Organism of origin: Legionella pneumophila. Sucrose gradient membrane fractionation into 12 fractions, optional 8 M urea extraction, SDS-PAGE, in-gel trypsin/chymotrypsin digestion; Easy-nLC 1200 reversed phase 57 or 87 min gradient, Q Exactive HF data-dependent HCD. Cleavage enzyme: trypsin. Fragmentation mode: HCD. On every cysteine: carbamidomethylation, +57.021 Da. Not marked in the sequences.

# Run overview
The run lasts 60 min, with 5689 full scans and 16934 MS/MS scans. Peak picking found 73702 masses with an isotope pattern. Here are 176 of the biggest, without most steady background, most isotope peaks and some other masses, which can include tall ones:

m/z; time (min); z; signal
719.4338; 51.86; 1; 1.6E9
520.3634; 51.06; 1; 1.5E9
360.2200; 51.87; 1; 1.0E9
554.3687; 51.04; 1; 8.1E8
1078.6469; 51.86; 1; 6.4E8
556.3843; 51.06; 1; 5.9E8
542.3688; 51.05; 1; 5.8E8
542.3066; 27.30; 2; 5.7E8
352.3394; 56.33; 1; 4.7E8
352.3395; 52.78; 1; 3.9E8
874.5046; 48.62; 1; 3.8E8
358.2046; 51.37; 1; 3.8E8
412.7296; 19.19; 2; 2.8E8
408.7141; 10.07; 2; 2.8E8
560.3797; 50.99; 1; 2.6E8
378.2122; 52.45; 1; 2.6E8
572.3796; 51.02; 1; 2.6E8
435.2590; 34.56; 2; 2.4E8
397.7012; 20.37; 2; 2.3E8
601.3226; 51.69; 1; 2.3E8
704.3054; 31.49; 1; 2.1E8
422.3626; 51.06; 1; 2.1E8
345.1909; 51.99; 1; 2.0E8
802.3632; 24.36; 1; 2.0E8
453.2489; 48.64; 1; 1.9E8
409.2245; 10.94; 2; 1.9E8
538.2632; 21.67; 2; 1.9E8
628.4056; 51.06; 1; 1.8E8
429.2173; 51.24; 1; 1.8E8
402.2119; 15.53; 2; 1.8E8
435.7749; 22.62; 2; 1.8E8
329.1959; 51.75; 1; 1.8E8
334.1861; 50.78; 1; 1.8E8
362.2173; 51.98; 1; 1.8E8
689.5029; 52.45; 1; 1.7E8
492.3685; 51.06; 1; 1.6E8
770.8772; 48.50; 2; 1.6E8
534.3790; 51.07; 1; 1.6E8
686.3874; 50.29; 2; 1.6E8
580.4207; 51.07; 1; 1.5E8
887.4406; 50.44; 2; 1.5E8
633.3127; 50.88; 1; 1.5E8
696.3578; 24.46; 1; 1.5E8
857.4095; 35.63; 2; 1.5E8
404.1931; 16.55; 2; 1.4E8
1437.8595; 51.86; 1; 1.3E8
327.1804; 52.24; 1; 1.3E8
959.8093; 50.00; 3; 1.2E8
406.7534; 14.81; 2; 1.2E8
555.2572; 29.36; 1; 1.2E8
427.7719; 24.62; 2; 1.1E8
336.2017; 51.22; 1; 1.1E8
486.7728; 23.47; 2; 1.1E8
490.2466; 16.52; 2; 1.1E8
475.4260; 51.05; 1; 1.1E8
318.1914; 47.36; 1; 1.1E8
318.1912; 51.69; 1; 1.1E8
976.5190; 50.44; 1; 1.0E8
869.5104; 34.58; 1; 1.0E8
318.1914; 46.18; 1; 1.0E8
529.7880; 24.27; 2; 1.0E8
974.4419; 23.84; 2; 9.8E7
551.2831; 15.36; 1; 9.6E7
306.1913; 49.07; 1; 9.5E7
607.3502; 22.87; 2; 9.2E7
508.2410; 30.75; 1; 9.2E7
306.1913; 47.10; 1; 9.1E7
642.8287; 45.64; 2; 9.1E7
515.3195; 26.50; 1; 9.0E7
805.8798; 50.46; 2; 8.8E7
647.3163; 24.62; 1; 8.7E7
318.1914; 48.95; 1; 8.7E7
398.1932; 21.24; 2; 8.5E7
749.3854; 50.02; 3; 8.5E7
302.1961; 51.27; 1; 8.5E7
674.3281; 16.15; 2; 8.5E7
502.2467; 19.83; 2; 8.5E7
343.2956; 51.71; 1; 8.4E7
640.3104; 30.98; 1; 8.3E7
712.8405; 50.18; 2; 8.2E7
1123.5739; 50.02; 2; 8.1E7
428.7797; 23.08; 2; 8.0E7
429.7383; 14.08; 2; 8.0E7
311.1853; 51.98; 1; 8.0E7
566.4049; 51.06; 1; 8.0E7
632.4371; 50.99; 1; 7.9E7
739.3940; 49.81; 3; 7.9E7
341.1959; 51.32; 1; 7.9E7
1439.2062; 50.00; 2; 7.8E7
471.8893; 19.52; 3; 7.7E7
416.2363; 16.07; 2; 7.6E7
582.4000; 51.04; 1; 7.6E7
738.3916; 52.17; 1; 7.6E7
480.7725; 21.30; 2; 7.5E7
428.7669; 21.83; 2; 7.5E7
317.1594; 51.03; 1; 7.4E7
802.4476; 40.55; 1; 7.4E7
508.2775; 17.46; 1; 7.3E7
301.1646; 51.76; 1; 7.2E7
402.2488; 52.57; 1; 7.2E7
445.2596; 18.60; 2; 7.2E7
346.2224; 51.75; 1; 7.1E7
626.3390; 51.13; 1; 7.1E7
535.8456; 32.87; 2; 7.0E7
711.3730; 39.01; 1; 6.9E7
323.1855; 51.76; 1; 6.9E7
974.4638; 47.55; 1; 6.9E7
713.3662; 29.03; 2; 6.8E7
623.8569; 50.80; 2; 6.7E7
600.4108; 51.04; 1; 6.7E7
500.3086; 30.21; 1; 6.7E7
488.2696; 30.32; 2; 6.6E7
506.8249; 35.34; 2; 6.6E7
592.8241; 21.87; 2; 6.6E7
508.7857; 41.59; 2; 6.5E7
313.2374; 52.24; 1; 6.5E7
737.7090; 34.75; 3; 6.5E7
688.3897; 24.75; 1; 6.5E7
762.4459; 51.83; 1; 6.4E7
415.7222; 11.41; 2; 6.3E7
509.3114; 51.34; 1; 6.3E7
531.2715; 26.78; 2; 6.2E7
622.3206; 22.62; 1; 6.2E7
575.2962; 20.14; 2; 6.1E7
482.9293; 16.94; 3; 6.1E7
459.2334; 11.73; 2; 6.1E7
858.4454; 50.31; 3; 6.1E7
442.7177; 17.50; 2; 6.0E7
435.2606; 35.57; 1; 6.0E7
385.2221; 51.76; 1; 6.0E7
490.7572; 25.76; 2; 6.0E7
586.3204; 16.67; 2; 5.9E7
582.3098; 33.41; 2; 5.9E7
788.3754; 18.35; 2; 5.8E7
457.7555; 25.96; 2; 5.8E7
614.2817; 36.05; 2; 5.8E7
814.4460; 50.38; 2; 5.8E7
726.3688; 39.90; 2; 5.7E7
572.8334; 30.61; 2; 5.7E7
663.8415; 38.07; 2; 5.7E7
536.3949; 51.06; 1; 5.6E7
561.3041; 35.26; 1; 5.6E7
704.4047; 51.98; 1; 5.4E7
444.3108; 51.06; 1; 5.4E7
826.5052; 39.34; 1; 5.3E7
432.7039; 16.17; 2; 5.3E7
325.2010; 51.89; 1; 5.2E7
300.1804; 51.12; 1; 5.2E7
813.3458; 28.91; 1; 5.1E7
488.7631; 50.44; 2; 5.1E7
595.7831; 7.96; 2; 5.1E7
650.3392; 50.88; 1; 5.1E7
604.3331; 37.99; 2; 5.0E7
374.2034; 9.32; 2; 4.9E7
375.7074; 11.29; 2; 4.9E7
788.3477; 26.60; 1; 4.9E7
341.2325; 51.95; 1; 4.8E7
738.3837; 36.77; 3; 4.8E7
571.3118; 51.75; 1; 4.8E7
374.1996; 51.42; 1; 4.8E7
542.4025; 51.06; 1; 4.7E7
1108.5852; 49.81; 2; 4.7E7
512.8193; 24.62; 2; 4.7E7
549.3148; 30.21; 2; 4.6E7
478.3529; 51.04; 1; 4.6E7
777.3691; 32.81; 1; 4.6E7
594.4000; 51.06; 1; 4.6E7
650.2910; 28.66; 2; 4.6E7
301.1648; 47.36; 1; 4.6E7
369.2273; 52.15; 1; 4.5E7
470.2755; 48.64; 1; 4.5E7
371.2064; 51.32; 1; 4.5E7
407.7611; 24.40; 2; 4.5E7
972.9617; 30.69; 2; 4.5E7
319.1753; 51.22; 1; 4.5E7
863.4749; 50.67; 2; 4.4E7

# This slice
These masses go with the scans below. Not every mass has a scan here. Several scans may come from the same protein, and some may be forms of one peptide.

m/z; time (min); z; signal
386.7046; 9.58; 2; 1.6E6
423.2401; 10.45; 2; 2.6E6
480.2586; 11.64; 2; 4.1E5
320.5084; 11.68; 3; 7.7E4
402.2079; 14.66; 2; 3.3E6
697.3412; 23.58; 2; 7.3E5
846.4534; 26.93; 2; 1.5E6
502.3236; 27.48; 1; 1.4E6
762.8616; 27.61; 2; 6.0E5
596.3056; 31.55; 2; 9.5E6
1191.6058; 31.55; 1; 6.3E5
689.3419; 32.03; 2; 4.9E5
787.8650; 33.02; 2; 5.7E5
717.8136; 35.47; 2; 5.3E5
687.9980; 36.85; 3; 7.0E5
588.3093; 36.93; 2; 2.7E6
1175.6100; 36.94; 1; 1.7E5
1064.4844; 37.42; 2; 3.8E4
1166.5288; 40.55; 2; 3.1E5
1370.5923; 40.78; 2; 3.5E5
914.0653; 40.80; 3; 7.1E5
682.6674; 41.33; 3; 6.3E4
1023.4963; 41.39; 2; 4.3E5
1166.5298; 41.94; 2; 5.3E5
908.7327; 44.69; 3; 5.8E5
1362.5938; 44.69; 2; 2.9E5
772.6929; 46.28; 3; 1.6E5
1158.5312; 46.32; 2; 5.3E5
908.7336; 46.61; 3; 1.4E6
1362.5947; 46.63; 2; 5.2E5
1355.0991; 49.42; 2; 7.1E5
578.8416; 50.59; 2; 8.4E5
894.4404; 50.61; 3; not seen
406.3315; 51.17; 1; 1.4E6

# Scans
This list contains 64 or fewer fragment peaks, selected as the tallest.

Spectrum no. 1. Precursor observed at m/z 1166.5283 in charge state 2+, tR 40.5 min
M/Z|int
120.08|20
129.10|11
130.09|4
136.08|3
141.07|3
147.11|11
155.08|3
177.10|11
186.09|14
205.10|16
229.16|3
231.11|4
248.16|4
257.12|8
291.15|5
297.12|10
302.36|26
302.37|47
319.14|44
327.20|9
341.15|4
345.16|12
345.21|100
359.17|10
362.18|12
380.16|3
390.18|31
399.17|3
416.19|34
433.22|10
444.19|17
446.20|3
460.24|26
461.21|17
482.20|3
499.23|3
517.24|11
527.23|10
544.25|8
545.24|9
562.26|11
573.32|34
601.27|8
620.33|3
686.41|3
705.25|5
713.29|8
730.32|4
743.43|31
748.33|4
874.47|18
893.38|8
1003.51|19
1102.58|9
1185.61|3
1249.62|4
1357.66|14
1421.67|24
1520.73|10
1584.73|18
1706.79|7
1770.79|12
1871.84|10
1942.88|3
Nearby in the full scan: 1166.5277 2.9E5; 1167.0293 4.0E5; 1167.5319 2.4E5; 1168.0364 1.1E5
Call: GFNAATGEYGDM[+15.9949]VEMGILDPTK, 0.99
Fragment assignments: 147.11 is y(1) | 248.16 is y(2) | 345.21 is y(3) | 460.24 is y(4) | 573.32 is y(5) | 686.41 is y(6) | 743.43 is y(7) | 874.47 is y(8) | 1003.51 is y(9) | 1102.58 is y(10) | 1249.62 is y(11) | 1421.67 is y(13) | 1584.73 is y(14) | 1770.79 is y(16) | 1871.84 is y(17) | 1942.88 is y(18) | 205.10 is b(2) | 319.14 is b(3) | 390.18 is b(4) | 461.21 is b(5) | 562.26 is b(6) | 748.33 is b(8) | 129.10 is y(1)-H2O | 130.09 is y(1)-NH3 | 327.20 is y(3)-H2O | 1185.61 is y(11)-CH4SO | 1357.66 is y(13)-CH4SO | 1520.73 is y(14)-CH4SO | 1706.79 is y(16)-CH4SO | 444.19 is b(5)-NH3 | 544.25 is b(6)-H2O | 545.24 is b(6)-NH3 | 601.27 is b(7)-H2O | 730.32 is b(8)-H2O | 893.38 is b(9)-H2O | 177.10 is a(2) | 291.15 is a(3) | 362.18 is a(4) | 433.22 is a(5) | 186.09 is internal NA | 257.12 is internal NAA | 120.08 is F immonium | 136.08 is Y immonium

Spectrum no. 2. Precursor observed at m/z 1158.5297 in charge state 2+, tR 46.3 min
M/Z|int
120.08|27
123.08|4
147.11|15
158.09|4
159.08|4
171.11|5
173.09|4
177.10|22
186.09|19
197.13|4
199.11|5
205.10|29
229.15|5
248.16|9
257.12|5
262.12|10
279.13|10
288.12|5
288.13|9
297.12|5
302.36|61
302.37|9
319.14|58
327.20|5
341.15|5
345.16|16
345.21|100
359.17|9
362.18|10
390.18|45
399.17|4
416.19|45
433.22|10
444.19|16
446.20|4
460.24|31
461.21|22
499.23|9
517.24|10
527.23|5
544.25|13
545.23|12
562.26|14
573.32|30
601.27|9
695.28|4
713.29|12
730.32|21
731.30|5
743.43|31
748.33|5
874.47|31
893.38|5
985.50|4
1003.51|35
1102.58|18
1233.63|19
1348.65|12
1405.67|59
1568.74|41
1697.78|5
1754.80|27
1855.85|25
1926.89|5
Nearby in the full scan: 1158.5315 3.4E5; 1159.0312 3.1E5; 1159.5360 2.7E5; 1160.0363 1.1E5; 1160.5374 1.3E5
Against scan 1, this peptide measures about 16.00 Da lighter. Shared peaks include scan 1's y(2), y(3), y(4), y(5), y(7), y(8), y(9) and y(10). Moved by the same mass: scan 1's y(11) to 1233.63, y(13) to 1405.67, y(14) to 1568.74, y(16) to 1754.80, y(17) to 1855.85.
Call: GFNAATGEYGDMVEMGILDPTK, 0.99
Fragment assignments: 147.11 is y(1) | 248.16 is y(2) | 345.21 is y(3) | 460.24 is y(4) | 573.32 is y(5) | 743.43 is y(7) | 874.47 is y(8) | 1003.51 is y(9) | 1102.58 is y(10) | 1233.63 is y(11) | 1348.65 is y(12) | 1405.67 is y(13) | 1568.74 is y(14) | 1697.78 is y(15) | 1754.80 is y(16) | 1855.85 is y(17) | 1926.89 is y(18) | 205.10 is b(2) | 319.14 is b(3) | 390.18 is b(4) | 461.21 is b(5) | 562.26 is b(6) | 748.33 is b(8) | 327.20 is y(3)-H2O | 985.50 is y(9)-H2O | 444.19 is b(5)-NH3 | 544.25 is b(6)-H2O | 545.23 is b(6)-NH3 | 601.27 is b(7)-H2O | 730.32 is b(8)-H2O | 731.30 is b(8)-NH3 | 893.38 is b(9)-H2O | 177.10 is a(2) | 362.18 is a(4) | 433.22 is a(5) | 158.09 is internal NA-CO | 159.08 is internal TG | 171.11 is internal GI | 173.09 is internal AT | 186.09 is internal NA | 199.11 is internal PT | 257.12 is internal NAA | 262.12 is internal FN | 288.12 is internal TGE | 120.08 is F immonium

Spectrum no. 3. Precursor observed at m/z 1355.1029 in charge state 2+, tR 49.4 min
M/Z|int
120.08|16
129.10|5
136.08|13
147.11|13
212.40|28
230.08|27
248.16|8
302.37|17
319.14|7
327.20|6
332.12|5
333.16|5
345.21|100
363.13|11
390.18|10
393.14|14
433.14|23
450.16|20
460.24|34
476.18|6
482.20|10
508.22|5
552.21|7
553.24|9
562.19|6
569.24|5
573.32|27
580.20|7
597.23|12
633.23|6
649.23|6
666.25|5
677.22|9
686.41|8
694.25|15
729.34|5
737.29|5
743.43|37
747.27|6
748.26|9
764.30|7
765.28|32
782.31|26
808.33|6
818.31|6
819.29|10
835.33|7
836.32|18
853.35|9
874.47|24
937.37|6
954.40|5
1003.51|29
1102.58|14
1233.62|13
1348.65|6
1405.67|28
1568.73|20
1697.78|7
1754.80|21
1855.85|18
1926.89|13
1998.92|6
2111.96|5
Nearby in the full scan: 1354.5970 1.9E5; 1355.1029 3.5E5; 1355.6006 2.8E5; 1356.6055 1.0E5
Call: DNYGFNAATGEYGDMVEMGILDPTK via the M+1 peak, 0.99
Fragment assignments: 147.11 is y(1) | 248.16 is y(2) | 345.21 is y(3) | 460.24 is y(4) | 573.32 is y(5) | 686.41 is y(6) | 743.43 is y(7) | 874.47 is y(8) | 1003.51 is y(9) | 1102.58 is y(10) | 1233.62 is y(11) | 1348.65 is y(12) | 1405.67 is y(13) | 1568.73 is y(14) | 1697.78 is y(15) | 1754.80 is y(16) | 1855.85 is y(17) | 1926.89 is y(18) | 2111.96 is y(20) | 230.08 is b(2) | 393.14 is b(3) | 450.16 is b(4) | 597.23 is b(5) | 782.31 is b(7) | 853.35 is b(8) | 954.40 is b(9) | 129.10 is y(1)-H2O | 327.20 is y(3)-H2O | 433.14 is b(4)-NH3 | 580.20 is b(5)-NH3 | 694.25 is b(6)-NH3 | 764.30 is b(7)-H2O | 765.28 is b(7)-NH3 | 835.33 is b(8)-H2O | 836.32 is b(8)-NH3 | 937.37 is b(9)-NH3 | 569.24 is a(5) | 319.14 is internal GFN | 333.16 is internal FNA | 390.18 is internal GFNA | 482.20 is internal NYGF | 120.08 is F immonium | 136.08 is Y immonium

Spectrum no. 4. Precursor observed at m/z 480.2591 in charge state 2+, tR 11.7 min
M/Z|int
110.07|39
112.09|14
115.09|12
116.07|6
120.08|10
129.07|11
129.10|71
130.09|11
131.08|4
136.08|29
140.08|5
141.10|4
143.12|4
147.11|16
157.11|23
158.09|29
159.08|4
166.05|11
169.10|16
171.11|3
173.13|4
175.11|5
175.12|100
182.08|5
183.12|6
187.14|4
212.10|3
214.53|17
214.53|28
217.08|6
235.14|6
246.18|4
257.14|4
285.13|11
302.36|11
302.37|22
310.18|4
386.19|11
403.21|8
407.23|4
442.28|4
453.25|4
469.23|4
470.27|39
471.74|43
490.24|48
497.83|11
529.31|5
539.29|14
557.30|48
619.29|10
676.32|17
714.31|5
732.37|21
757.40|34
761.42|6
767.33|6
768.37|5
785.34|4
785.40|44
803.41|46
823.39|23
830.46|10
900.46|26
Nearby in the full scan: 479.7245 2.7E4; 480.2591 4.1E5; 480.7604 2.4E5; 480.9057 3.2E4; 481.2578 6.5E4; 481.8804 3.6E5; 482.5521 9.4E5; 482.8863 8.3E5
Call: RAIESPMR, 0.99
Fragment assignments: 175.12 is y(1) | 403.21 is y(3) | 490.24 is y(4) | 619.29 is y(5) | 732.37 is y(6) | 803.41 is y(7) | 470.27 is b(4) | 557.30 is b(5) | 785.40 is b(7) | 157.11 is y(1)-H2O | 158.09 is y(1)-NH3 | 386.19 is y(3)-NH3 | 453.25 is b(4)-NH3 | 539.29 is b(5)-H2O | 768.37 is b(7)-NH3 | 442.28 is a(4) | 529.31 is a(5) | 757.40 is a(7) | 471.74 is parent-NH3++ | 217.08 is internal ES | 112.09 is R-NH3 immonium

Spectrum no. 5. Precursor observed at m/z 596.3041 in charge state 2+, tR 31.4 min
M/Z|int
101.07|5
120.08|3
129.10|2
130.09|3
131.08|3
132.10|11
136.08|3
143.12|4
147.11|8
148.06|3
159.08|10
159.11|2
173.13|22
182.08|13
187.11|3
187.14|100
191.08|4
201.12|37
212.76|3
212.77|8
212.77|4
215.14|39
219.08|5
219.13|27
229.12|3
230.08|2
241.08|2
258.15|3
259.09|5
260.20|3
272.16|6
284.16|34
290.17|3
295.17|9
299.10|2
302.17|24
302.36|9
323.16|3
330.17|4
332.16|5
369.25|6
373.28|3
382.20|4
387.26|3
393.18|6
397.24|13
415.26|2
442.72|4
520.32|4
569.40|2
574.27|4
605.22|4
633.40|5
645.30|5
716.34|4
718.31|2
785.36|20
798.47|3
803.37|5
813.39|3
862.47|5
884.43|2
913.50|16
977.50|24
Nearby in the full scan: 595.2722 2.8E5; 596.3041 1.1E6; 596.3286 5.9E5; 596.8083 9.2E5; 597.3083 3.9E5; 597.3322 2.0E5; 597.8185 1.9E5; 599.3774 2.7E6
Call: M[+15.9949]ALQNAASVASL, 0.99
Fragment assignments: 132.10 is y(1) | 219.13 is y(2) | 290.17 is y(3) | 219.08 is b(2) | 332.16 is b(3) | 574.27 is b(5) | 645.30 is b(6) | 716.34 is b(7) | 803.37 is b(8) | 201.12 is y(2)-H2O | 272.16 is y(3)-H2O | 785.36 is b(8)-H2O | 884.43 is b(9)-H2O | 191.08 is a(2) | 258.15 is internal ASV | 101.07 is Q immonium

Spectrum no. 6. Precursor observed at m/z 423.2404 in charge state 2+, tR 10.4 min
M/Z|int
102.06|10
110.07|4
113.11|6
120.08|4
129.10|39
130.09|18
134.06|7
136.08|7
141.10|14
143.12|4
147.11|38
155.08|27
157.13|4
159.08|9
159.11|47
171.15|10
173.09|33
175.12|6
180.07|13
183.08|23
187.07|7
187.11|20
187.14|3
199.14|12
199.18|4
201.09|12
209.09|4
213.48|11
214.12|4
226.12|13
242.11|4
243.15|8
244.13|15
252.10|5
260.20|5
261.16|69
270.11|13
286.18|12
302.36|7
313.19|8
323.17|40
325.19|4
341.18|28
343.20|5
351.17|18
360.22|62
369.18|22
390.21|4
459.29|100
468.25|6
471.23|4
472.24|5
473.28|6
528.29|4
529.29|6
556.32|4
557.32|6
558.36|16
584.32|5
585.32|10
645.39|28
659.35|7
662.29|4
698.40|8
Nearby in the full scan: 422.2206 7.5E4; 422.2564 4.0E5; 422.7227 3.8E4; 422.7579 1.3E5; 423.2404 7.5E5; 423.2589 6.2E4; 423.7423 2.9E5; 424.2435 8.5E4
Call: EASVVVNK, 0.99
Fragment assignments: 147.11 is y(1) | 261.16 is y(2) | 360.22 is y(3) | 459.29 is y(4) | 558.36 is y(5) | 645.39 is y(6) | 201.09 is b(2) | 129.10 is y(1)-H2O | 130.09 is y(1)-NH3 | 243.15 is y(2)-H2O | 244.13 is y(2)-NH3 | 343.20 is y(3)-NH3 | 183.08 is b(2)-H2O | 270.11 is b(3)-H2O | 369.18 is b(4)-H2O | 468.25 is b(5)-H2O | 102.06 is a(1) | 173.09 is a(2) | 159.08 is internal AS | 159.11 is internal SV-CO | 171.15 is internal VV-CO | 187.11 is internal SV | 199.14 is internal VV | 214.12 is internal VN | 286.18 is internal SVV | 313.19 is internal VVN

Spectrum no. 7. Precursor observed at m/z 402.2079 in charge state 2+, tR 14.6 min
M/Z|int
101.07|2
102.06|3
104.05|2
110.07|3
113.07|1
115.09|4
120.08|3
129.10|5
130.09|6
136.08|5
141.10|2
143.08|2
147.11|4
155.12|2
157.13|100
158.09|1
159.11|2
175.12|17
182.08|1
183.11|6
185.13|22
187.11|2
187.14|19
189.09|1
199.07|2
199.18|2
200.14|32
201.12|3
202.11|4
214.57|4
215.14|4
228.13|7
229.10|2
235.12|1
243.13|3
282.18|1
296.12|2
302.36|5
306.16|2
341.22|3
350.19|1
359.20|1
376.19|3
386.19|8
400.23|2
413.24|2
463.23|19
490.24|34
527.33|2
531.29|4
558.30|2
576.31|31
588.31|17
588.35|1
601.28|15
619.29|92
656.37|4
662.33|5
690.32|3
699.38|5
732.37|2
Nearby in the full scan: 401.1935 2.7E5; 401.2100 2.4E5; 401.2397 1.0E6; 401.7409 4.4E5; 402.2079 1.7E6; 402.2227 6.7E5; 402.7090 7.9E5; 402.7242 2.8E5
Relative to scan 4, the neutral mass is about 156.10 Da lighter. The peaks in common include that scan's y(1), y(4), y(5) and y(6).
Call: AIESPMR, 0.95
Fragment assignments: 175.12 is y(1) | 306.16 is y(2) | 490.24 is y(4) | 619.29 is y(5) | 732.37 is y(6) | 185.13 is b(2) | 158.09 is y(1)-NH3 | 386.19 is y(3)-NH3 | 601.28 is y(5)-H2O | 157.13 is a(2) | 215.14 is internal IE-CO | 229.10 is internal PM | 243.13 is internal IE | 102.06 is E immonium | 104.05 is M immonium

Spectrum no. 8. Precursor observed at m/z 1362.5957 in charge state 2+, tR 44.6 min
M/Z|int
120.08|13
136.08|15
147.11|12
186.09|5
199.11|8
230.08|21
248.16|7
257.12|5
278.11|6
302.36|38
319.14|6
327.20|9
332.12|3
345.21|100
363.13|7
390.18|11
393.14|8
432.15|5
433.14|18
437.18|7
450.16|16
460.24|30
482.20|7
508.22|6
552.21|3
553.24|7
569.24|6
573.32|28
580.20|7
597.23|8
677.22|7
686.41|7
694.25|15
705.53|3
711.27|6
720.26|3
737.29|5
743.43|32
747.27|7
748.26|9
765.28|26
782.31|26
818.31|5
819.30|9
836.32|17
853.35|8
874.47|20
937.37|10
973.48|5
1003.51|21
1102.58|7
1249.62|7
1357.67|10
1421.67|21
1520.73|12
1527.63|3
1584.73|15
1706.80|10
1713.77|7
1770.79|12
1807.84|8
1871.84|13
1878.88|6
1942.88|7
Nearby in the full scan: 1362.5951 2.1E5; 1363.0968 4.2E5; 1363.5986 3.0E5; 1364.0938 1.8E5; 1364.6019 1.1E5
Against scan 1, the neutral mass is about 392.13 Da heavier. Shared peaks include scan 1's y(9), y(10), y(11), y(13), y(14), y(16), y(17) and y(18). Shifted by that mass: scan 1's b(2) to 597.23 (b(5) here), b(3) to 711.27 (b(6) here), b(4) to 782.31 (b(7) here), b(5) to 853.35 (b(8) here).
Call: DNYGFNAATGEYGDM[+15.9949]VEMGILDPTK, 0.99
Fragment assignments: 147.11 is y(1) | 248.16 is y(2) | 345.21 is y(3) | 460.24 is y(4) | 573.32 is y(5) | 686.41 is y(6) | 743.43 is y(7) | 874.47 is y(8) | 1003.51 is y(9) | 1102.58 is y(10) | 1249.62 is y(11) | 1421.67 is y(13) | 1584.73 is y(14) | 1713.77 is y(15) | 1770.79 is y(16) | 1871.84 is y(17) | 1942.88 is y(18) | 230.08 is b(2) | 393.14 is b(3) | 450.16 is b(4) | 597.23 is b(5) | 711.27 is b(6) | 782.31 is b(7) | 853.35 is b(8) | 327.20 is y(3)-H2O | 1357.67 is y(13)-CH4SO | 1520.73 is y(14)-CH4SO | 1706.80 is y(16)-CH4SO | 1807.84 is y(17)-CH4SO | 1878.88 is y(18)-CH4SO | 432.15 is b(4)-H2O | 433.14 is b(4)-NH3 | 580.20 is b(5)-NH3 | 694.25 is b(6)-NH3 | 765.28 is b(7)-NH3 | 836.32 is b(8)-NH3 | 937.37 is b(9)-NH3 | 569.24 is a(5) | 186.09 is internal NA | 199.11 is internal PT | 257.12 is internal NAA | 278.11 is internal NY | 319.14 is internal GFN | 390.18 is internal GFNA | 482.20 is internal NYGF | 120.08 is F immonium | 136.08 is Y immonium

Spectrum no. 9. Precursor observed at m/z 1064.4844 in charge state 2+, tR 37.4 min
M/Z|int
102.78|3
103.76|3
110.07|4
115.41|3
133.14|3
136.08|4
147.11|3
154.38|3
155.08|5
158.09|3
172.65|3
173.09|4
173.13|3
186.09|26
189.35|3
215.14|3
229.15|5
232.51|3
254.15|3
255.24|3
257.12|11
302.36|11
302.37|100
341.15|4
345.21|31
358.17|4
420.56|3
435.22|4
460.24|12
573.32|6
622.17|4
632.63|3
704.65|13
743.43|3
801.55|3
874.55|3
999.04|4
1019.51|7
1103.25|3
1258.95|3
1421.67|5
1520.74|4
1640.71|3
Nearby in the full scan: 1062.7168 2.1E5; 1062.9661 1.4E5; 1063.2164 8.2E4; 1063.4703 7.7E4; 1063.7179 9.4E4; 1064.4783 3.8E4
Against scan 1, this peptide measures about 204.09 Da lighter. Recurring here: scan 1's y(1), y(3), y(4), y(5), y(7) and y(13). Shifted by that mass: that scan's b(4) to 186.09 (b(2) here), b(5) to 257.12 (b(3) here), b(6) to 358.17 (b(4) here).
Call: NAATGEYGDMVEM[+15.9949]GILDPTK, 0.95
Fragment assignments: 147.11 is y(1) | 345.21 is y(3) | 460.24 is y(4) | 573.32 is y(5) | 743.43 is y(7) | 1019.51 is y(9) | 1421.67 is y(13) | 186.09 is b(2) | 257.12 is b(3) | 358.17 is b(4) | 1520.74 is y(14)-CH4SO | 341.15 is b(4)-NH3 | 158.09 is a(2) | 136.08 is Y immonium

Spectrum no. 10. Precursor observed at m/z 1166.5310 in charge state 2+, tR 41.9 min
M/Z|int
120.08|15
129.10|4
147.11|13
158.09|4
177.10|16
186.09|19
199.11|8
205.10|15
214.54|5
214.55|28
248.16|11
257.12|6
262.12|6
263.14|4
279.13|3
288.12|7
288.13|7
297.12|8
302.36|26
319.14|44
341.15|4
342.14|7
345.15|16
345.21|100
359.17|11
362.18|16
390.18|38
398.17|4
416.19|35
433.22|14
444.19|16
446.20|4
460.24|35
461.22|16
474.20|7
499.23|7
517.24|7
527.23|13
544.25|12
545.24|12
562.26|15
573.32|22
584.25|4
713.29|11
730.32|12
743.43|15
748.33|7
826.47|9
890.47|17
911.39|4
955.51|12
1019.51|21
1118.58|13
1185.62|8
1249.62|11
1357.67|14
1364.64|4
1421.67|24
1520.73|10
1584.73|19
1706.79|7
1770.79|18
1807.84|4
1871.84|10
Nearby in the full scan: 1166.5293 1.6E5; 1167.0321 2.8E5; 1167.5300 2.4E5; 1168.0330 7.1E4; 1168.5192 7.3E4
The same precursor as scan 1. A modification may sit on another residue here, which would move the fragments between the two sites. Shared peaks include scan 1's y(4), y(5), y(7), y(11), y(13), y(14), y(16) and y(17).
Call: GFNAATGEYGDMVEM[+15.9949]GILDPTK, 0.99
Fragment assignments: 147.11 is y(1) | 248.16 is y(2) | 345.21 is y(3) | 460.24 is y(4) | 573.32 is y(5) | 743.43 is y(7) | 890.47 is y(8) | 1019.51 is y(9) | 1118.58 is y(10) | 1249.62 is y(11) | 1364.64 is y(12) | 1421.67 is y(13) | 1584.73 is y(14) | 1770.79 is y(16) | 1871.84 is y(17) | 205.10 is b(2) | 319.14 is b(3) | 390.18 is b(4) | 461.22 is b(5) | 562.26 is b(6) | 748.33 is b(8) | 911.39 is b(9) | 129.10 is y(1)-H2O | 826.47 is y(8)-CH4SO | 955.51 is y(9)-CH4SO | 1185.62 is y(11)-CH4SO | 1357.67 is y(13)-CH4SO | 1520.73 is y(14)-CH4SO | 1706.79 is y(16)-CH4SO | 1807.84 is y(17)-CH4SO | 444.19 is b(5)-NH3 | 544.25 is b(6)-H2O | 545.24 is b(6)-NH3 | 730.32 is b(8)-H2O | 177.10 is a(2) | 362.18 is a(4) | 433.22 is a(5) | 158.09 is internal NA-CO | 186.09 is internal NA | 199.11 is internal PT | 257.12 is internal NAA | 262.12 is internal FN | 288.12 is internal TGE | 120.08 is F immonium

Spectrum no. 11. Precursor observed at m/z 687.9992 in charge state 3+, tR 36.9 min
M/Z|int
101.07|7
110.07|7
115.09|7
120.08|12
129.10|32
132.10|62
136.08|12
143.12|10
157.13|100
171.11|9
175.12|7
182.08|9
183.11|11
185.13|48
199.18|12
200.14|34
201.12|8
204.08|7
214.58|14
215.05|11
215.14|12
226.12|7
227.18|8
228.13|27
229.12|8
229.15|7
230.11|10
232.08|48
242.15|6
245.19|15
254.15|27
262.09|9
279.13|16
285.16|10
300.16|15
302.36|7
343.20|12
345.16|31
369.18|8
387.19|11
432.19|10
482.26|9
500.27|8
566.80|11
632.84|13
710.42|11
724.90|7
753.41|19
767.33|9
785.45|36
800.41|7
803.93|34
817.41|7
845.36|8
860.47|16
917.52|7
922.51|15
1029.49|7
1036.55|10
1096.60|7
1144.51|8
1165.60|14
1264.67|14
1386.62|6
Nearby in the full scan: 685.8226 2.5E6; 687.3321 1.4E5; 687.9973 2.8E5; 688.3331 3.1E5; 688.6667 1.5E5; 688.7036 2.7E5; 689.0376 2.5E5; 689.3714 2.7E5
Call: ALDSLKGDNDDQNM[+15.9949]GINIL, 0.99
Fragment assignments: 132.10 is y(1) | 245.19 is y(2) | 185.13 is b(2) | 300.16 is b(3) | 387.19 is b(4) | 500.27 is b(5) | 343.20 is b(7)++ | 800.41 is b(8) | 1029.49 is b(10) | 1144.51 is b(11) | 1386.62 is b(13) | 767.33 is b(14)++ | 227.18 is y(2)-H2O | 369.18 is b(4)-H2O | 482.26 is b(5)-H2O | 157.13 is a(2) | 285.16 is internal GIN | 432.19 is internal NM[+15.9949]GI | 101.07 is Q immonium

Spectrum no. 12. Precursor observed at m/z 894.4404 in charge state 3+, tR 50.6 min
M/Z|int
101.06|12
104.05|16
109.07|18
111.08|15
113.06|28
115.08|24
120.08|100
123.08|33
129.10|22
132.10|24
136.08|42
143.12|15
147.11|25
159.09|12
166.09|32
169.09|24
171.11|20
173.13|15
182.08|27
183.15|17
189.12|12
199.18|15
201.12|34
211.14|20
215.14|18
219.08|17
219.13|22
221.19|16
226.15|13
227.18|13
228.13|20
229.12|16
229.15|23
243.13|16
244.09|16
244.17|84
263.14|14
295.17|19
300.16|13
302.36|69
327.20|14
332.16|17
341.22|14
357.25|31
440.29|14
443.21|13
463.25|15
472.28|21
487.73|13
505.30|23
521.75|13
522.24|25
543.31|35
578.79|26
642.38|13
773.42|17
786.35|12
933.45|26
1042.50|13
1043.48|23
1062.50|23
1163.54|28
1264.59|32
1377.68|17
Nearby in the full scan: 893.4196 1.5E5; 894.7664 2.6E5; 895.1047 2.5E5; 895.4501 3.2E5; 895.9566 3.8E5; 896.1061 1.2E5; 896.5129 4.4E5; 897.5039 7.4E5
Call: M[+15.9949]ALQNAASVASLMLTTECMVADLPK, 0.99
Fragment assignments: 147.11 is y(1) | 244.17 is y(2) | 357.25 is y(3) | 472.28 is y(4) | 543.31 is y(5) | 642.38 is y(6) | 773.42 is y(7) | 933.45 is y(8) | 1062.50 is y(9) | 1163.54 is y(10) | 1264.59 is y(11) | 1377.68 is y(12) | 219.08 is b(2) | 332.16 is b(3) | 129.10 is y(1)-H2O | 226.15 is y(2)-H2O | 786.35 is b(8)-NH3 | 1042.50 is b(11)-H2O | 1043.48 is b(11)-NH3 | 300.16 is internal ADL | 104.05 is M immonium

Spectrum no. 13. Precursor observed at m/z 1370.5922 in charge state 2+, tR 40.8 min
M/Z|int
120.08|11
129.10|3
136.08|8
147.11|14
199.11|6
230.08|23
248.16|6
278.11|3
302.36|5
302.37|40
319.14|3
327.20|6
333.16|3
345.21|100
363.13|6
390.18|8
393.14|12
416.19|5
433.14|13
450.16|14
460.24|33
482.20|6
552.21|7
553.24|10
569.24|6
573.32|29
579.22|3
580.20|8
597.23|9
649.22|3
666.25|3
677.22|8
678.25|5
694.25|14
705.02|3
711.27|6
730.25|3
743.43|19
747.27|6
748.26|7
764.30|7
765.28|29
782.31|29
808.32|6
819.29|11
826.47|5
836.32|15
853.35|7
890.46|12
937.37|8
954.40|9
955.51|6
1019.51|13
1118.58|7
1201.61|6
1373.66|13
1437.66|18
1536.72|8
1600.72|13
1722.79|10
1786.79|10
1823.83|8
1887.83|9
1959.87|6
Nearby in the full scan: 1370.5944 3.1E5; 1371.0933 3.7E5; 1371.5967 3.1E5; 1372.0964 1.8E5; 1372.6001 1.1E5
Against scan 8, the neutral mass is about 15.99 Da heavier. The peaks in common include that scan's b(7), b(8), y(1), y(2), y(3), y(4), y(5) and y(7). Moved by the same mass: scan 8's y(8) to 890.46, y(9) to 1019.51, y(10) to 1118.58, y(13) to 1437.66, y(14) to 1600.72.
Call: DNYGFNAATGEYGDM[+15.9949]VEM[+15.9949]GILDPTK, 0.99
Fragment assignments: 147.11 is y(1) | 248.16 is y(2) | 345.21 is y(3) | 460.24 is y(4) | 573.32 is y(5) | 743.43 is y(7) | 890.46 is y(8) | 1019.51 is y(9) | 1118.58 is y(10) | 1437.66 is y(13) | 1600.72 is y(14) | 1786.79 is y(16) | 1887.83 is y(17) | 230.08 is b(2) | 393.14 is b(3) | 450.16 is b(4) | 597.23 is b(5) | 711.27 is b(6) | 782.31 is b(7) | 853.35 is b(8) | 954.40 is b(9) | 129.10 is y(1)-H2O | 327.20 is y(3)-H2O | 826.47 is y(8)-CH4SO | 955.51 is y(9)-CH4SO | 1201.61 is y(11)-CH4SO | 1373.66 is y(13)-CH4SO | 1536.72 is y(14)-CH4SO | 1722.79 is y(16)-CH4SO | 1823.83 is y(17)-CH4SO | 433.14 is b(4)-NH3 | 579.22 is b(5)-H2O | 580.20 is b(5)-NH3 | 694.25 is b(6)-NH3 | 764.30 is b(7)-H2O | 765.28 is b(7)-NH3 | 836.32 is b(8)-NH3 | 937.37 is b(9)-NH3 | 569.24 is a(5) | 199.11 is internal PT | 278.11 is internal NY | 319.14 is internal GFN | 333.16 is internal FNA | 390.18 is internal GFNA | 482.20 is internal NYGF | 120.08 is F immonium | 136.08 is Y immonium

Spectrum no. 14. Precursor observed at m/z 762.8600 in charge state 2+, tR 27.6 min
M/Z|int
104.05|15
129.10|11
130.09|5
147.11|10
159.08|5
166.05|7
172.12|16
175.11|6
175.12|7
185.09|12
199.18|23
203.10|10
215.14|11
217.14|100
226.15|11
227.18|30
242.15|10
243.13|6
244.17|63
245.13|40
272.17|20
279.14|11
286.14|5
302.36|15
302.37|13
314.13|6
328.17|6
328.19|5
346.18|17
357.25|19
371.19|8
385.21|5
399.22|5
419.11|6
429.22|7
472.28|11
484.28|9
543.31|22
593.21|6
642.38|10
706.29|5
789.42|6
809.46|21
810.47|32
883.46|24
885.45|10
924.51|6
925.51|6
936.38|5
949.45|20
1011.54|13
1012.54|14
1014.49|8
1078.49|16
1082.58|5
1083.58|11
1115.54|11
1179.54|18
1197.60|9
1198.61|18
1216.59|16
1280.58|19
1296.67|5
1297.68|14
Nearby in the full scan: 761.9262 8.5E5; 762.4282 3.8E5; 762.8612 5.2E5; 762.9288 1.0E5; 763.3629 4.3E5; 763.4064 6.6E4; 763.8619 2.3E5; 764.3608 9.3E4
Compared with scan 12, the neutral mass is about 1156.59 Da lighter. Shared peaks include that scan's y(1), y(2), y(3), y(4), y(5) and y(6).
Call: MLTTECM[+15.9949]VADLPK, 0.99
Fragment assignments: 147.11 is y(1) | 244.17 is y(2) | 357.25 is y(3) | 472.28 is y(4) | 543.31 is y(5) | 642.38 is y(6) | 789.42 is y(7) | 949.45 is y(8) | 1078.49 is y(9) | 1179.54 is y(10) | 1280.58 is y(11) | 245.13 is b(2) | 346.18 is b(3) | 129.10 is y(1)-H2O | 130.09 is y(1)-NH3 | 226.15 is y(2)-H2O | 885.45 is y(8)-CH4SO | 1014.49 is y(9)-CH4SO | 1115.54 is y(10)-CH4SO | 1216.59 is y(11)-CH4SO | 328.17 is b(3)-H2O | 429.22 is b(4)-H2O | 217.14 is a(2) | 175.11 is internal TT-CO | 185.09 is internal TT-H2O | 203.10 is internal TT | 215.14 is internal LT | 286.14 is internal VAD | 399.22 is internal VADL | 104.05 is M immonium

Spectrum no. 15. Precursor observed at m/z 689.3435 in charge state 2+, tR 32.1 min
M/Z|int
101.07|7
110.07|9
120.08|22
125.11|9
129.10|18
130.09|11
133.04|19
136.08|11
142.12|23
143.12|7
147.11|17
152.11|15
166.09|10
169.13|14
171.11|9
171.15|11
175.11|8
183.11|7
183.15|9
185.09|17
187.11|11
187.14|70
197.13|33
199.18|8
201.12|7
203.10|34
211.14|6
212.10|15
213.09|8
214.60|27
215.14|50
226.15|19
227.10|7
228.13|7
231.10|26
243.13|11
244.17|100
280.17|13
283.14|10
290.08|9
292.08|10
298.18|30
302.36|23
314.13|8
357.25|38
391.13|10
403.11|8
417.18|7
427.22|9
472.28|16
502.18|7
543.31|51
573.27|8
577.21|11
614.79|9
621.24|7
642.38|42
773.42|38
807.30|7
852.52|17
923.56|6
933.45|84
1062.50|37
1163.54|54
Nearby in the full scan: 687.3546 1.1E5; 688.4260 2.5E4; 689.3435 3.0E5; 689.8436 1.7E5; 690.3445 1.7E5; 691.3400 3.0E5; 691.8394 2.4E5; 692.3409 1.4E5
Relative to scan 14, this peptide measures about 147.03 Da lighter. Recurring here: scan 14's y(1), y(2), y(3), y(4), y(5) and y(6).
Call: LTTECMVADLPK, 0.99
Fragment assignments: 147.11 is y(1) | 244.17 is y(2) | 357.25 is y(3) | 472.28 is y(4) | 543.31 is y(5) | 642.38 is y(6) | 773.42 is y(7) | 933.45 is y(8) | 1062.50 is y(9) | 1163.54 is y(10) | 215.14 is b(2) | 129.10 is y(1)-H2O | 130.09 is y(1)-NH3 | 226.15 is y(2)-H2O | 573.27 is y(10)-H2O++ | 197.13 is b(2)-H2O | 298.18 is b(3)-H2O | 427.22 is b(4)-H2O | 187.14 is a(2) | 143.12 is internal VA-CO | 171.11 is internal VA | 175.11 is internal TT-CO | 183.15 is internal LP-CO | 185.09 is internal TT-H2O | 203.10 is internal TT | 211.14 is internal LP | 213.09 is internal TE-H2O | 231.10 is internal TE | 290.08 is internal EC | 292.08 is internal CM | 391.13 is internal TEC | 417.18 is internal MVAD | 133.04 is C(cam) immonium

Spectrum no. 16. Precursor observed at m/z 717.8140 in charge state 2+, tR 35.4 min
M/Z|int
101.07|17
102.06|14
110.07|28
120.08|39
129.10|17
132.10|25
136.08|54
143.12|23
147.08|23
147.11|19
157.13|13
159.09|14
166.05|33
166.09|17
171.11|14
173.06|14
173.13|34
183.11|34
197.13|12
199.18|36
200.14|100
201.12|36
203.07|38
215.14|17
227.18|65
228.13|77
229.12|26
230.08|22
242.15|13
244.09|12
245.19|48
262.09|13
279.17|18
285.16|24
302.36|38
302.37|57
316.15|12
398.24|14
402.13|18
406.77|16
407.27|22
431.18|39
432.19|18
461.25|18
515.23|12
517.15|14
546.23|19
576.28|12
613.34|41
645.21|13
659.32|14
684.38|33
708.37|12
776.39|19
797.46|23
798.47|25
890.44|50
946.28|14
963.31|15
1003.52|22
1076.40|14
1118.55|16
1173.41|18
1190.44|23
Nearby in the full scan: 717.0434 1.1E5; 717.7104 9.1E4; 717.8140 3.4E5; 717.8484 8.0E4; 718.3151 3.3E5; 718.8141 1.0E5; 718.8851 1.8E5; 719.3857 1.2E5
Relative to scan 11, this peptide measures about 627.36 Da lighter. The peaks in common include scan 11's y(1) and y(2). Shifted by that mass: that scan's b(8) to 173.06 (b(2) here), b(10) to 402.13 (b(4) here), b(11) to 517.15 (b(5) here).
Call: GDNDDQNM[+15.9949]GINIL, 0.90
Fragment assignments: 132.10 is y(1) | 245.19 is y(2) | 173.06 is b(2) | 402.13 is b(4) | 517.15 is b(5) | 645.21 is b(6) | 963.31 is b(9) | 1076.40 is b(10) | 1190.44 is b(11) | 227.18 is y(2)-H2O | 946.28 is b(9)-NH3 | 1173.41 is b(11)-NH3 | 101.07 is Q immonium

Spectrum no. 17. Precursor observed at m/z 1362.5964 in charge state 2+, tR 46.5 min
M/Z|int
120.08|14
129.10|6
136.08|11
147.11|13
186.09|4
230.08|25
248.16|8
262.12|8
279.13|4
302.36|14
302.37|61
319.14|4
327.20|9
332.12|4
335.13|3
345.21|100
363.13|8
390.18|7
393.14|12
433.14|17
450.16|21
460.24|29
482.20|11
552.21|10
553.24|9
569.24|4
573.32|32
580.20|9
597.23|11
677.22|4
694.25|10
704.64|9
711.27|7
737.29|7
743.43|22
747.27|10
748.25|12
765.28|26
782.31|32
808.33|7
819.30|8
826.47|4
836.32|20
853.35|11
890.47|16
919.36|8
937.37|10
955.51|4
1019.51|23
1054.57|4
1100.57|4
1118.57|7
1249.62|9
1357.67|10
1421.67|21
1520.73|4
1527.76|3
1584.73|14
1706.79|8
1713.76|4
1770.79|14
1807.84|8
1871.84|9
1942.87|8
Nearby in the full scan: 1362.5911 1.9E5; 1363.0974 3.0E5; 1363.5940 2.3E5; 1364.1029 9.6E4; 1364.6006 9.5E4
Same precursor as scan 8, but 2 min later. A modification may sit on another residue here, which would move the fragments between the two sites. The peaks in common include that scan's y(7), y(11), y(13), y(14), y(15), y(16), y(17) and y(18).
Call: DNYGFNAATGEYGDMVEM[+15.9949]GILDPTK, 0.99
Fragment assignments: 147.11 is y(1) | 248.16 is y(2) | 345.21 is y(3) | 460.24 is y(4) | 573.32 is y(5) | 743.43 is y(7) | 890.47 is y(8) | 1019.51 is y(9) | 1118.57 is y(10) | 1249.62 is y(11) | 1421.67 is y(13) | 1584.73 is y(14) | 1713.76 is y(15) | 1770.79 is y(16) | 1871.84 is y(17) | 1942.87 is y(18) | 230.08 is b(2) | 393.14 is b(3) | 450.16 is b(4) | 597.23 is b(5) | 711.27 is b(6) | 782.31 is b(7) | 853.35 is b(8) | 129.10 is y(1)-H2O | 327.20 is y(3)-H2O | 826.47 is y(8)-CH4SO | 955.51 is y(9)-CH4SO | 1054.57 is y(10)-CH4SO | 1100.57 is y(10)-H2O | 1357.67 is y(13)-CH4SO | 1520.73 is y(14)-CH4SO | 1706.79 is y(16)-CH4SO | 1807.84 is y(17)-CH4SO | 433.14 is b(4)-NH3 | 580.20 is b(5)-NH3 | 694.25 is b(6)-NH3 | 765.28 is b(7)-NH3 | 836.32 is b(8)-NH3 | 937.37 is b(9)-NH3 | 569.24 is a(5) | 186.09 is internal NA | 262.12 is internal FN | 319.14 is internal GFN | 335.13 is internal NYG | 390.18 is internal GFNA | 482.20 is internal NYGF | 120.08 is F immonium | 136.08 is Y immonium

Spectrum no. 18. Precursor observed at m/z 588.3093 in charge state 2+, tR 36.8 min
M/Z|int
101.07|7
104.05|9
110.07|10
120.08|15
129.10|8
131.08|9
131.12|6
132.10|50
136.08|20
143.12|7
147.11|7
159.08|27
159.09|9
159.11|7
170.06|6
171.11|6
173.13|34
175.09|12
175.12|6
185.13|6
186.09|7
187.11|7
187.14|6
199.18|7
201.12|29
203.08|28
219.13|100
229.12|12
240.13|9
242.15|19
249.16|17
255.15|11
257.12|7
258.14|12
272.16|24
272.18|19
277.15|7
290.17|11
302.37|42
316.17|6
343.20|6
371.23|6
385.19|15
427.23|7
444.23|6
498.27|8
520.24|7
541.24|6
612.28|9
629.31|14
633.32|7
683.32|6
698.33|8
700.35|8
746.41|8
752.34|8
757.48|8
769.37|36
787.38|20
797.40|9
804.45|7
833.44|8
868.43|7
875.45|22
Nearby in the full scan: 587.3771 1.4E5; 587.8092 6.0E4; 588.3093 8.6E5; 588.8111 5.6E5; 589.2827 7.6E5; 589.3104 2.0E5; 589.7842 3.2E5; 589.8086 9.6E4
Relative to scan 5, the neutral mass is about 15.99 Da lighter. The peaks in common include that scan's y(1), y(2) and y(3). Moved by the same mass: scan 5's b(2) to 203.08, b(3) to 316.17, b(6) to 629.31, b(7) to 700.35, b(8) to 787.38.
Call: MALQNAASVASL, 0.99
Fragment assignments: 132.10 is y(1) | 219.13 is y(2) | 290.17 is y(3) | 203.08 is b(2) | 316.17 is b(3) | 444.23 is b(4) | 629.31 is b(6) | 700.35 is b(7) | 787.38 is b(8) | 201.12 is y(2)-H2O | 272.16 is y(3)-H2O | 371.23 is y(4)-H2O | 541.24 is b(5)-NH3 | 612.28 is b(6)-NH3 | 683.32 is b(7)-NH3 | 769.37 is b(8)-H2O | 868.43 is b(9)-H2O | 175.09 is a(2) | 131.08 is internal AS-CO | 143.12 is internal VA-CO | 159.08 is internal AS | 159.11 is internal SV-CO | 171.11 is internal VA | 185.13 is internal AL | 186.09 is internal NA | 187.11 is internal SV | 240.13 is internal ASV-H2O | 242.15 is internal LQ | 257.12 is internal NAA | 258.14 is internal ASV | 385.19 is internal QNAA | 427.23 is internal ALQN | 101.07 is Q immonium | 104.05 is M immonium

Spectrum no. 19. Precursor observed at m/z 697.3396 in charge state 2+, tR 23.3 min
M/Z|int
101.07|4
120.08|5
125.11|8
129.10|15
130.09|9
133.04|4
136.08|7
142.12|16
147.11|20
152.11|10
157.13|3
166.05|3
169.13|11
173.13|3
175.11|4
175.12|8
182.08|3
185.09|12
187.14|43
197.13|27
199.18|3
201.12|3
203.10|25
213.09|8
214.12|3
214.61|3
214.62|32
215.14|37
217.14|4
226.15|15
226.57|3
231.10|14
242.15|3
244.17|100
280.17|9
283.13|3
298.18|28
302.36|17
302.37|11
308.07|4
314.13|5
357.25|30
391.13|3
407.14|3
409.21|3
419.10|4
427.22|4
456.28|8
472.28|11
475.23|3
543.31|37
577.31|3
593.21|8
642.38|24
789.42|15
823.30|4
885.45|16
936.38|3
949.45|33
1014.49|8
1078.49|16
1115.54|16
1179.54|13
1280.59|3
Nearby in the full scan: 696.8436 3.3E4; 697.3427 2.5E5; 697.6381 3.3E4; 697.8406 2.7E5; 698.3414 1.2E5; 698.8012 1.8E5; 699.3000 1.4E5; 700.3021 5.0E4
Compared with scan 15, the neutral mass is about 15.99 Da heavier. Recurring here: that scan's b(2), y(1), y(2), y(3), y(4), y(5) and y(6). Shifted by that mass: scan 15's y(7) to 789.42, y(8) to 949.45, y(9) to 1078.49, y(10) to 1179.54.
Call: LTTECM[+15.9949]VADLPK, 0.99
Fragment assignments: 147.11 is y(1) | 244.17 is y(2) | 357.25 is y(3) | 472.28 is y(4) | 543.31 is y(5) | 642.38 is y(6) | 789.42 is y(7) | 949.45 is y(8) | 475.23 is y(8)++ | 1078.49 is y(9) | 1179.54 is y(10) | 1280.59 is y(11) | 215.14 is b(2) | 129.10 is y(1)-H2O | 130.09 is y(1)-NH3 | 226.15 is y(2)-H2O | 885.45 is y(8)-CH4SO | 1014.49 is y(9)-CH4SO | 1115.54 is y(10)-CH4SO | 197.13 is b(2)-H2O | 298.18 is b(3)-H2O | 427.22 is b(4)-H2O | 187.14 is a(2) | 175.11 is internal TT-CO | 185.09 is internal TT-H2O | 203.10 is internal TT | 213.09 is internal TE-H2O | 231.10 is internal TE | 308.07 is internal CM[+15.9949] | 391.13 is internal TEC | 407.14 is internal CM[+15.9949]V | 133.04 is C(cam) immonium

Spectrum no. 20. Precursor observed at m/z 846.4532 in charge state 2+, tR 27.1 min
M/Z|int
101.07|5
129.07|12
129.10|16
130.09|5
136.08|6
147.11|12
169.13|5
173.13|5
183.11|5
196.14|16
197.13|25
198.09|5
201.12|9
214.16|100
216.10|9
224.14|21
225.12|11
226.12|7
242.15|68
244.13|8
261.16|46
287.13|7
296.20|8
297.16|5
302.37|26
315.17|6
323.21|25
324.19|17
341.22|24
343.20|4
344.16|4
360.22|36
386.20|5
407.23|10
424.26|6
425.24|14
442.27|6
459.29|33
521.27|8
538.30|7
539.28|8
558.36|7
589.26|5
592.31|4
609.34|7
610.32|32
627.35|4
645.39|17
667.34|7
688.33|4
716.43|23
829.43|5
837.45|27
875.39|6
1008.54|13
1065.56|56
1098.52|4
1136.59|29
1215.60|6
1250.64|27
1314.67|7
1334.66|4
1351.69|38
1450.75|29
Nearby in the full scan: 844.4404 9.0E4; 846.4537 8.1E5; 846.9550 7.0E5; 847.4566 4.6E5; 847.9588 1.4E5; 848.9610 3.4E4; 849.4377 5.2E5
Relative to scan 6, the neutral mass is about 846.43 Da heavier. Recurring here: that scan's y(1), y(2), y(3), y(4), y(5) and y(6).
Call: QIVTNAGYEASVVVNK, 0.99
Fragment assignments: 147.11 is y(1) | 261.16 is y(2) | 360.22 is y(3) | 459.29 is y(4) | 558.36 is y(5) | 645.39 is y(6) | 716.43 is y(7) | 1008.54 is y(9) | 1065.56 is y(10) | 1136.59 is y(11) | 1250.64 is y(12) | 1351.69 is y(13) | 1450.75 is y(14) | 242.15 is b(2) | 341.22 is b(3) | 442.27 is b(4) | 627.35 is b(6) | 129.10 is y(1)-H2O | 130.09 is y(1)-NH3 | 244.13 is y(2)-NH3 | 343.20 is y(3)-NH3 | 1334.66 is y(13)-NH3 | 224.14 is b(2)-H2O | 225.12 is b(2)-NH3 | 323.21 is b(3)-H2O | 324.19 is b(3)-NH3 | 424.26 is b(4)-H2O | 425.24 is b(4)-NH3 | 538.30 is b(5)-H2O | 539.28 is b(5)-NH3 | 609.34 is b(6)-H2O | 610.32 is b(6)-NH3 | 667.34 is b(7)-NH3 | 829.43 is b(8)-H2O | 1215.60 is b(12)-H2O | 1314.67 is b(13)-H2O | 101.07 is a(1) | 214.16 is a(2) | 837.45 is parent-H2O++ | 129.07 is internal AG | 173.13 is internal VT-CO | 183.11 is internal VT-H2O | 198.09 is internal TN-H2O | 201.12 is internal VT | 216.10 is internal TN | 287.13 is internal TNA | 297.16 is internal VTN-H2O | 315.17 is internal VTN | 344.16 is internal TNAG | 386.20 is internal VTNA | 136.08 is Y immonium

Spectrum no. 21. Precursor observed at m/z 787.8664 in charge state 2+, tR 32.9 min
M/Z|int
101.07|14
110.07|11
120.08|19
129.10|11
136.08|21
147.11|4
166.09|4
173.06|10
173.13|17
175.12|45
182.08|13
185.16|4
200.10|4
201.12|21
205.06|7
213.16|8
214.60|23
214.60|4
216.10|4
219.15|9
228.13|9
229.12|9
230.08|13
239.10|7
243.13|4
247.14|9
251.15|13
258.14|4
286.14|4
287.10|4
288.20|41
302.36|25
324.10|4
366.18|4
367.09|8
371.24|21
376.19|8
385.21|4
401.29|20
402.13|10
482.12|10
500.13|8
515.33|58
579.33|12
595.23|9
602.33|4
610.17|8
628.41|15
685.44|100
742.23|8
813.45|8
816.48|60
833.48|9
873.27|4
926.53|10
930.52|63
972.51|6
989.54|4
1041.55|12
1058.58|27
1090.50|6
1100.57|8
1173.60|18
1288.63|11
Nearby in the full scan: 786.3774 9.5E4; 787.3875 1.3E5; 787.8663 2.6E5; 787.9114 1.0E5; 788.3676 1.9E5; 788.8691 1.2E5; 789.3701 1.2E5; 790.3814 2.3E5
Call: GDNDDQNMGINILR, 0.99
Fragment assignments: 175.12 is y(1) | 288.20 is y(2) | 401.29 is y(3) | 515.33 is y(4) | 628.41 is y(5) | 685.44 is y(6) | 816.48 is y(7) | 930.52 is y(8) | 1058.58 is y(9) | 1173.60 is y(10) | 1288.63 is y(11) | 173.06 is b(2) | 287.10 is b(3) | 402.13 is b(4) | 1041.55 is y(9)-NH3 | 500.13 is b(5)-NH3 | 742.23 is b(7)-NH3 | 873.27 is b(8)-NH3 | 228.13 is internal IN | 230.08 is internal DN | 101.07 is Q immonium

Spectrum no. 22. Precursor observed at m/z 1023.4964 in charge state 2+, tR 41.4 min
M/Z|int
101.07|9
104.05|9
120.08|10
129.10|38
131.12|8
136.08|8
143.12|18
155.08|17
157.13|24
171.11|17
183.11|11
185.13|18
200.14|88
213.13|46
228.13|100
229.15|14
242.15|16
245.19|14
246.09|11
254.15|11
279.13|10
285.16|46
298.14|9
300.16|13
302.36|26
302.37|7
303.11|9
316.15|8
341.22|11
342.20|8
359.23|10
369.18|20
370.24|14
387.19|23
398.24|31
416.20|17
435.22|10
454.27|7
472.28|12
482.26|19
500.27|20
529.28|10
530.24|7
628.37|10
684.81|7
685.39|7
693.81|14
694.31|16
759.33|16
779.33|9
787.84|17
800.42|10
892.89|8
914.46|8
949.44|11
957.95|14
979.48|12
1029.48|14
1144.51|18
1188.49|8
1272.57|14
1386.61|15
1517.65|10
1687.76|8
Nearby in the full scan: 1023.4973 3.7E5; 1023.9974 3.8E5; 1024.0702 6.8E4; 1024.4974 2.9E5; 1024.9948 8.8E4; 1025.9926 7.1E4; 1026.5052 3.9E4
Against scan 11, this peptide measures about 16.00 Da lighter. Recurring here: scan 11's b(3), b(4), b(5), b(8), b(10), b(11), b(13) and y(2). Moved by the same mass, divided by the ion's charge: scan 11's b(14)++ to 759.33.
Call: ALDSLKGDNDDQNMGINIL, 0.99
Fragment assignments: 245.19 is y(2) | 359.23 is y(3) | 185.13 is b(2) | 300.16 is b(3) | 387.19 is b(4) | 500.27 is b(5) | 628.37 is b(6) | 685.39 is b(7) | 800.42 is b(8) | 914.46 is b(9) | 1029.48 is b(10) | 1144.51 is b(11) | 1272.57 is b(12) | 1386.61 is b(13) | 693.81 is b(13)++ | 1517.65 is b(14) | 759.33 is b(14)++ | 787.84 is b(15)++ | 1687.76 is b(16) | 957.95 is b(18)++ | 341.22 is y(3)-H2O | 342.20 is y(3)-NH3 | 369.18 is b(4)-H2O | 482.26 is b(5)-H2O | 684.81 is b(13)-H2O++ | 779.33 is b(15)-NH3++ | 892.89 is b(17)-NH3++ | 949.44 is b(18)-NH3++ | 157.13 is a(2) | 472.28 is a(5) | 285.16 is internal GIN | 298.14 is internal LDS-H2O | 303.11 is internal NMG | 316.15 is internal LDS | 398.24 is internal GINI | 416.20 is internal NMGI | 101.07 is Q immonium | 104.05 is M immonium | 694.31 is b(13)++ M+1

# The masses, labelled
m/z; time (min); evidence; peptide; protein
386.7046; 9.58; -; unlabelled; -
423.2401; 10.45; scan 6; EASVVVNK; groEL
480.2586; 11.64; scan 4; RAIESPMR; groEL
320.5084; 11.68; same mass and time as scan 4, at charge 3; RAIESPMR; groEL
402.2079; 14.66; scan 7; AIESPMR; groEL
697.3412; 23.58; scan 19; LTTECM[+15.9949]VADLPK; groEL
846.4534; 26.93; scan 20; QIVTNAGYEASVVVNK; groEL
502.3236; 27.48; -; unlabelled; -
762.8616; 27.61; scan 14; MLTTECM[+15.9949]VADLPK; groEL
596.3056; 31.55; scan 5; M[+15.9949]ALQNAASVASL; groEL
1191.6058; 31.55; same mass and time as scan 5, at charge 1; M[+15.9949]ALQNAASVASL; groEL
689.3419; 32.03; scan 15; LTTECMVADLPK; groEL
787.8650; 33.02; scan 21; GDNDDQNMGINILR; groEL
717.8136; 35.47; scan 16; GDNDDQNM[+15.9949]GINIL; groEL
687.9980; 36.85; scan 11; ALDSLKGDNDDQNM[+15.9949]GINIL; groEL
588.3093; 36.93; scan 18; MALQNAASVASL; groEL
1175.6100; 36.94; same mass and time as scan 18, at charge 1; MALQNAASVASL; groEL
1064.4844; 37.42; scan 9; NAATGEYGDMVEM[+15.9949]GILDPTK; groEL
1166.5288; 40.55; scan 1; GFNAATGEYGDM[+15.9949]VEMGILDPTK; groEL
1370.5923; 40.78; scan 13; DNYGFNAATGEYGDM[+15.9949]VEM[+15.9949]GILDPTK; groEL
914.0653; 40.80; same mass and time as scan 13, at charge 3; DNYGFNAATGEYGDM[+15.9949]VEM[+15.9949]GILDPTK; groEL
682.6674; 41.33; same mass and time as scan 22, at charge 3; ALDSLKGDNDDQNMGINIL; groEL
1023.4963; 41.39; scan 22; ALDSLKGDNDDQNMGINIL; groEL
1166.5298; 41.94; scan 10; GFNAATGEYGDMVEM[+15.9949]GILDPTK; groEL
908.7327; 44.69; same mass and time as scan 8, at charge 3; DNYGFNAATGEYGDM[+15.9949]VEMGILDPTK; groEL
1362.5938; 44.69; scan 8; DNYGFNAATGEYGDM[+15.9949]VEMGILDPTK; groEL
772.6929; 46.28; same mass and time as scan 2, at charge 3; GFNAATGEYGDMVEMGILDPTK; groEL
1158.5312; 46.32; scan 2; GFNAATGEYGDMVEMGILDPTK; groEL
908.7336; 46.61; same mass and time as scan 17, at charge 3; DNYGFNAATGEYGDMVEM[+15.9949]GILDPTK; groEL
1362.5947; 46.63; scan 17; DNYGFNAATGEYGDMVEM[+15.9949]GILDPTK; groEL
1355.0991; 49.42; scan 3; DNYGFNAATGEYGDMVEMGILDPTK via the M+1 peak; groEL
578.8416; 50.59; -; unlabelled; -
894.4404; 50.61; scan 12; M[+15.9949]ALQNAASVASLMLTTECMVADLPK; groEL
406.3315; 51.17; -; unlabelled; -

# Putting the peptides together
- Scans 1, 2, 3, 4, 5, 6, 7, 8, 9, 10, 11, 12, 13, 14, 15, 16, 17, 18, 19, 20, 21 and 22: 14 peptides of Chaperonin GroEL (groEL, Q5ZXP3). These scans cover residues 424-467, 473-497 and 501-525 of its 548 residues.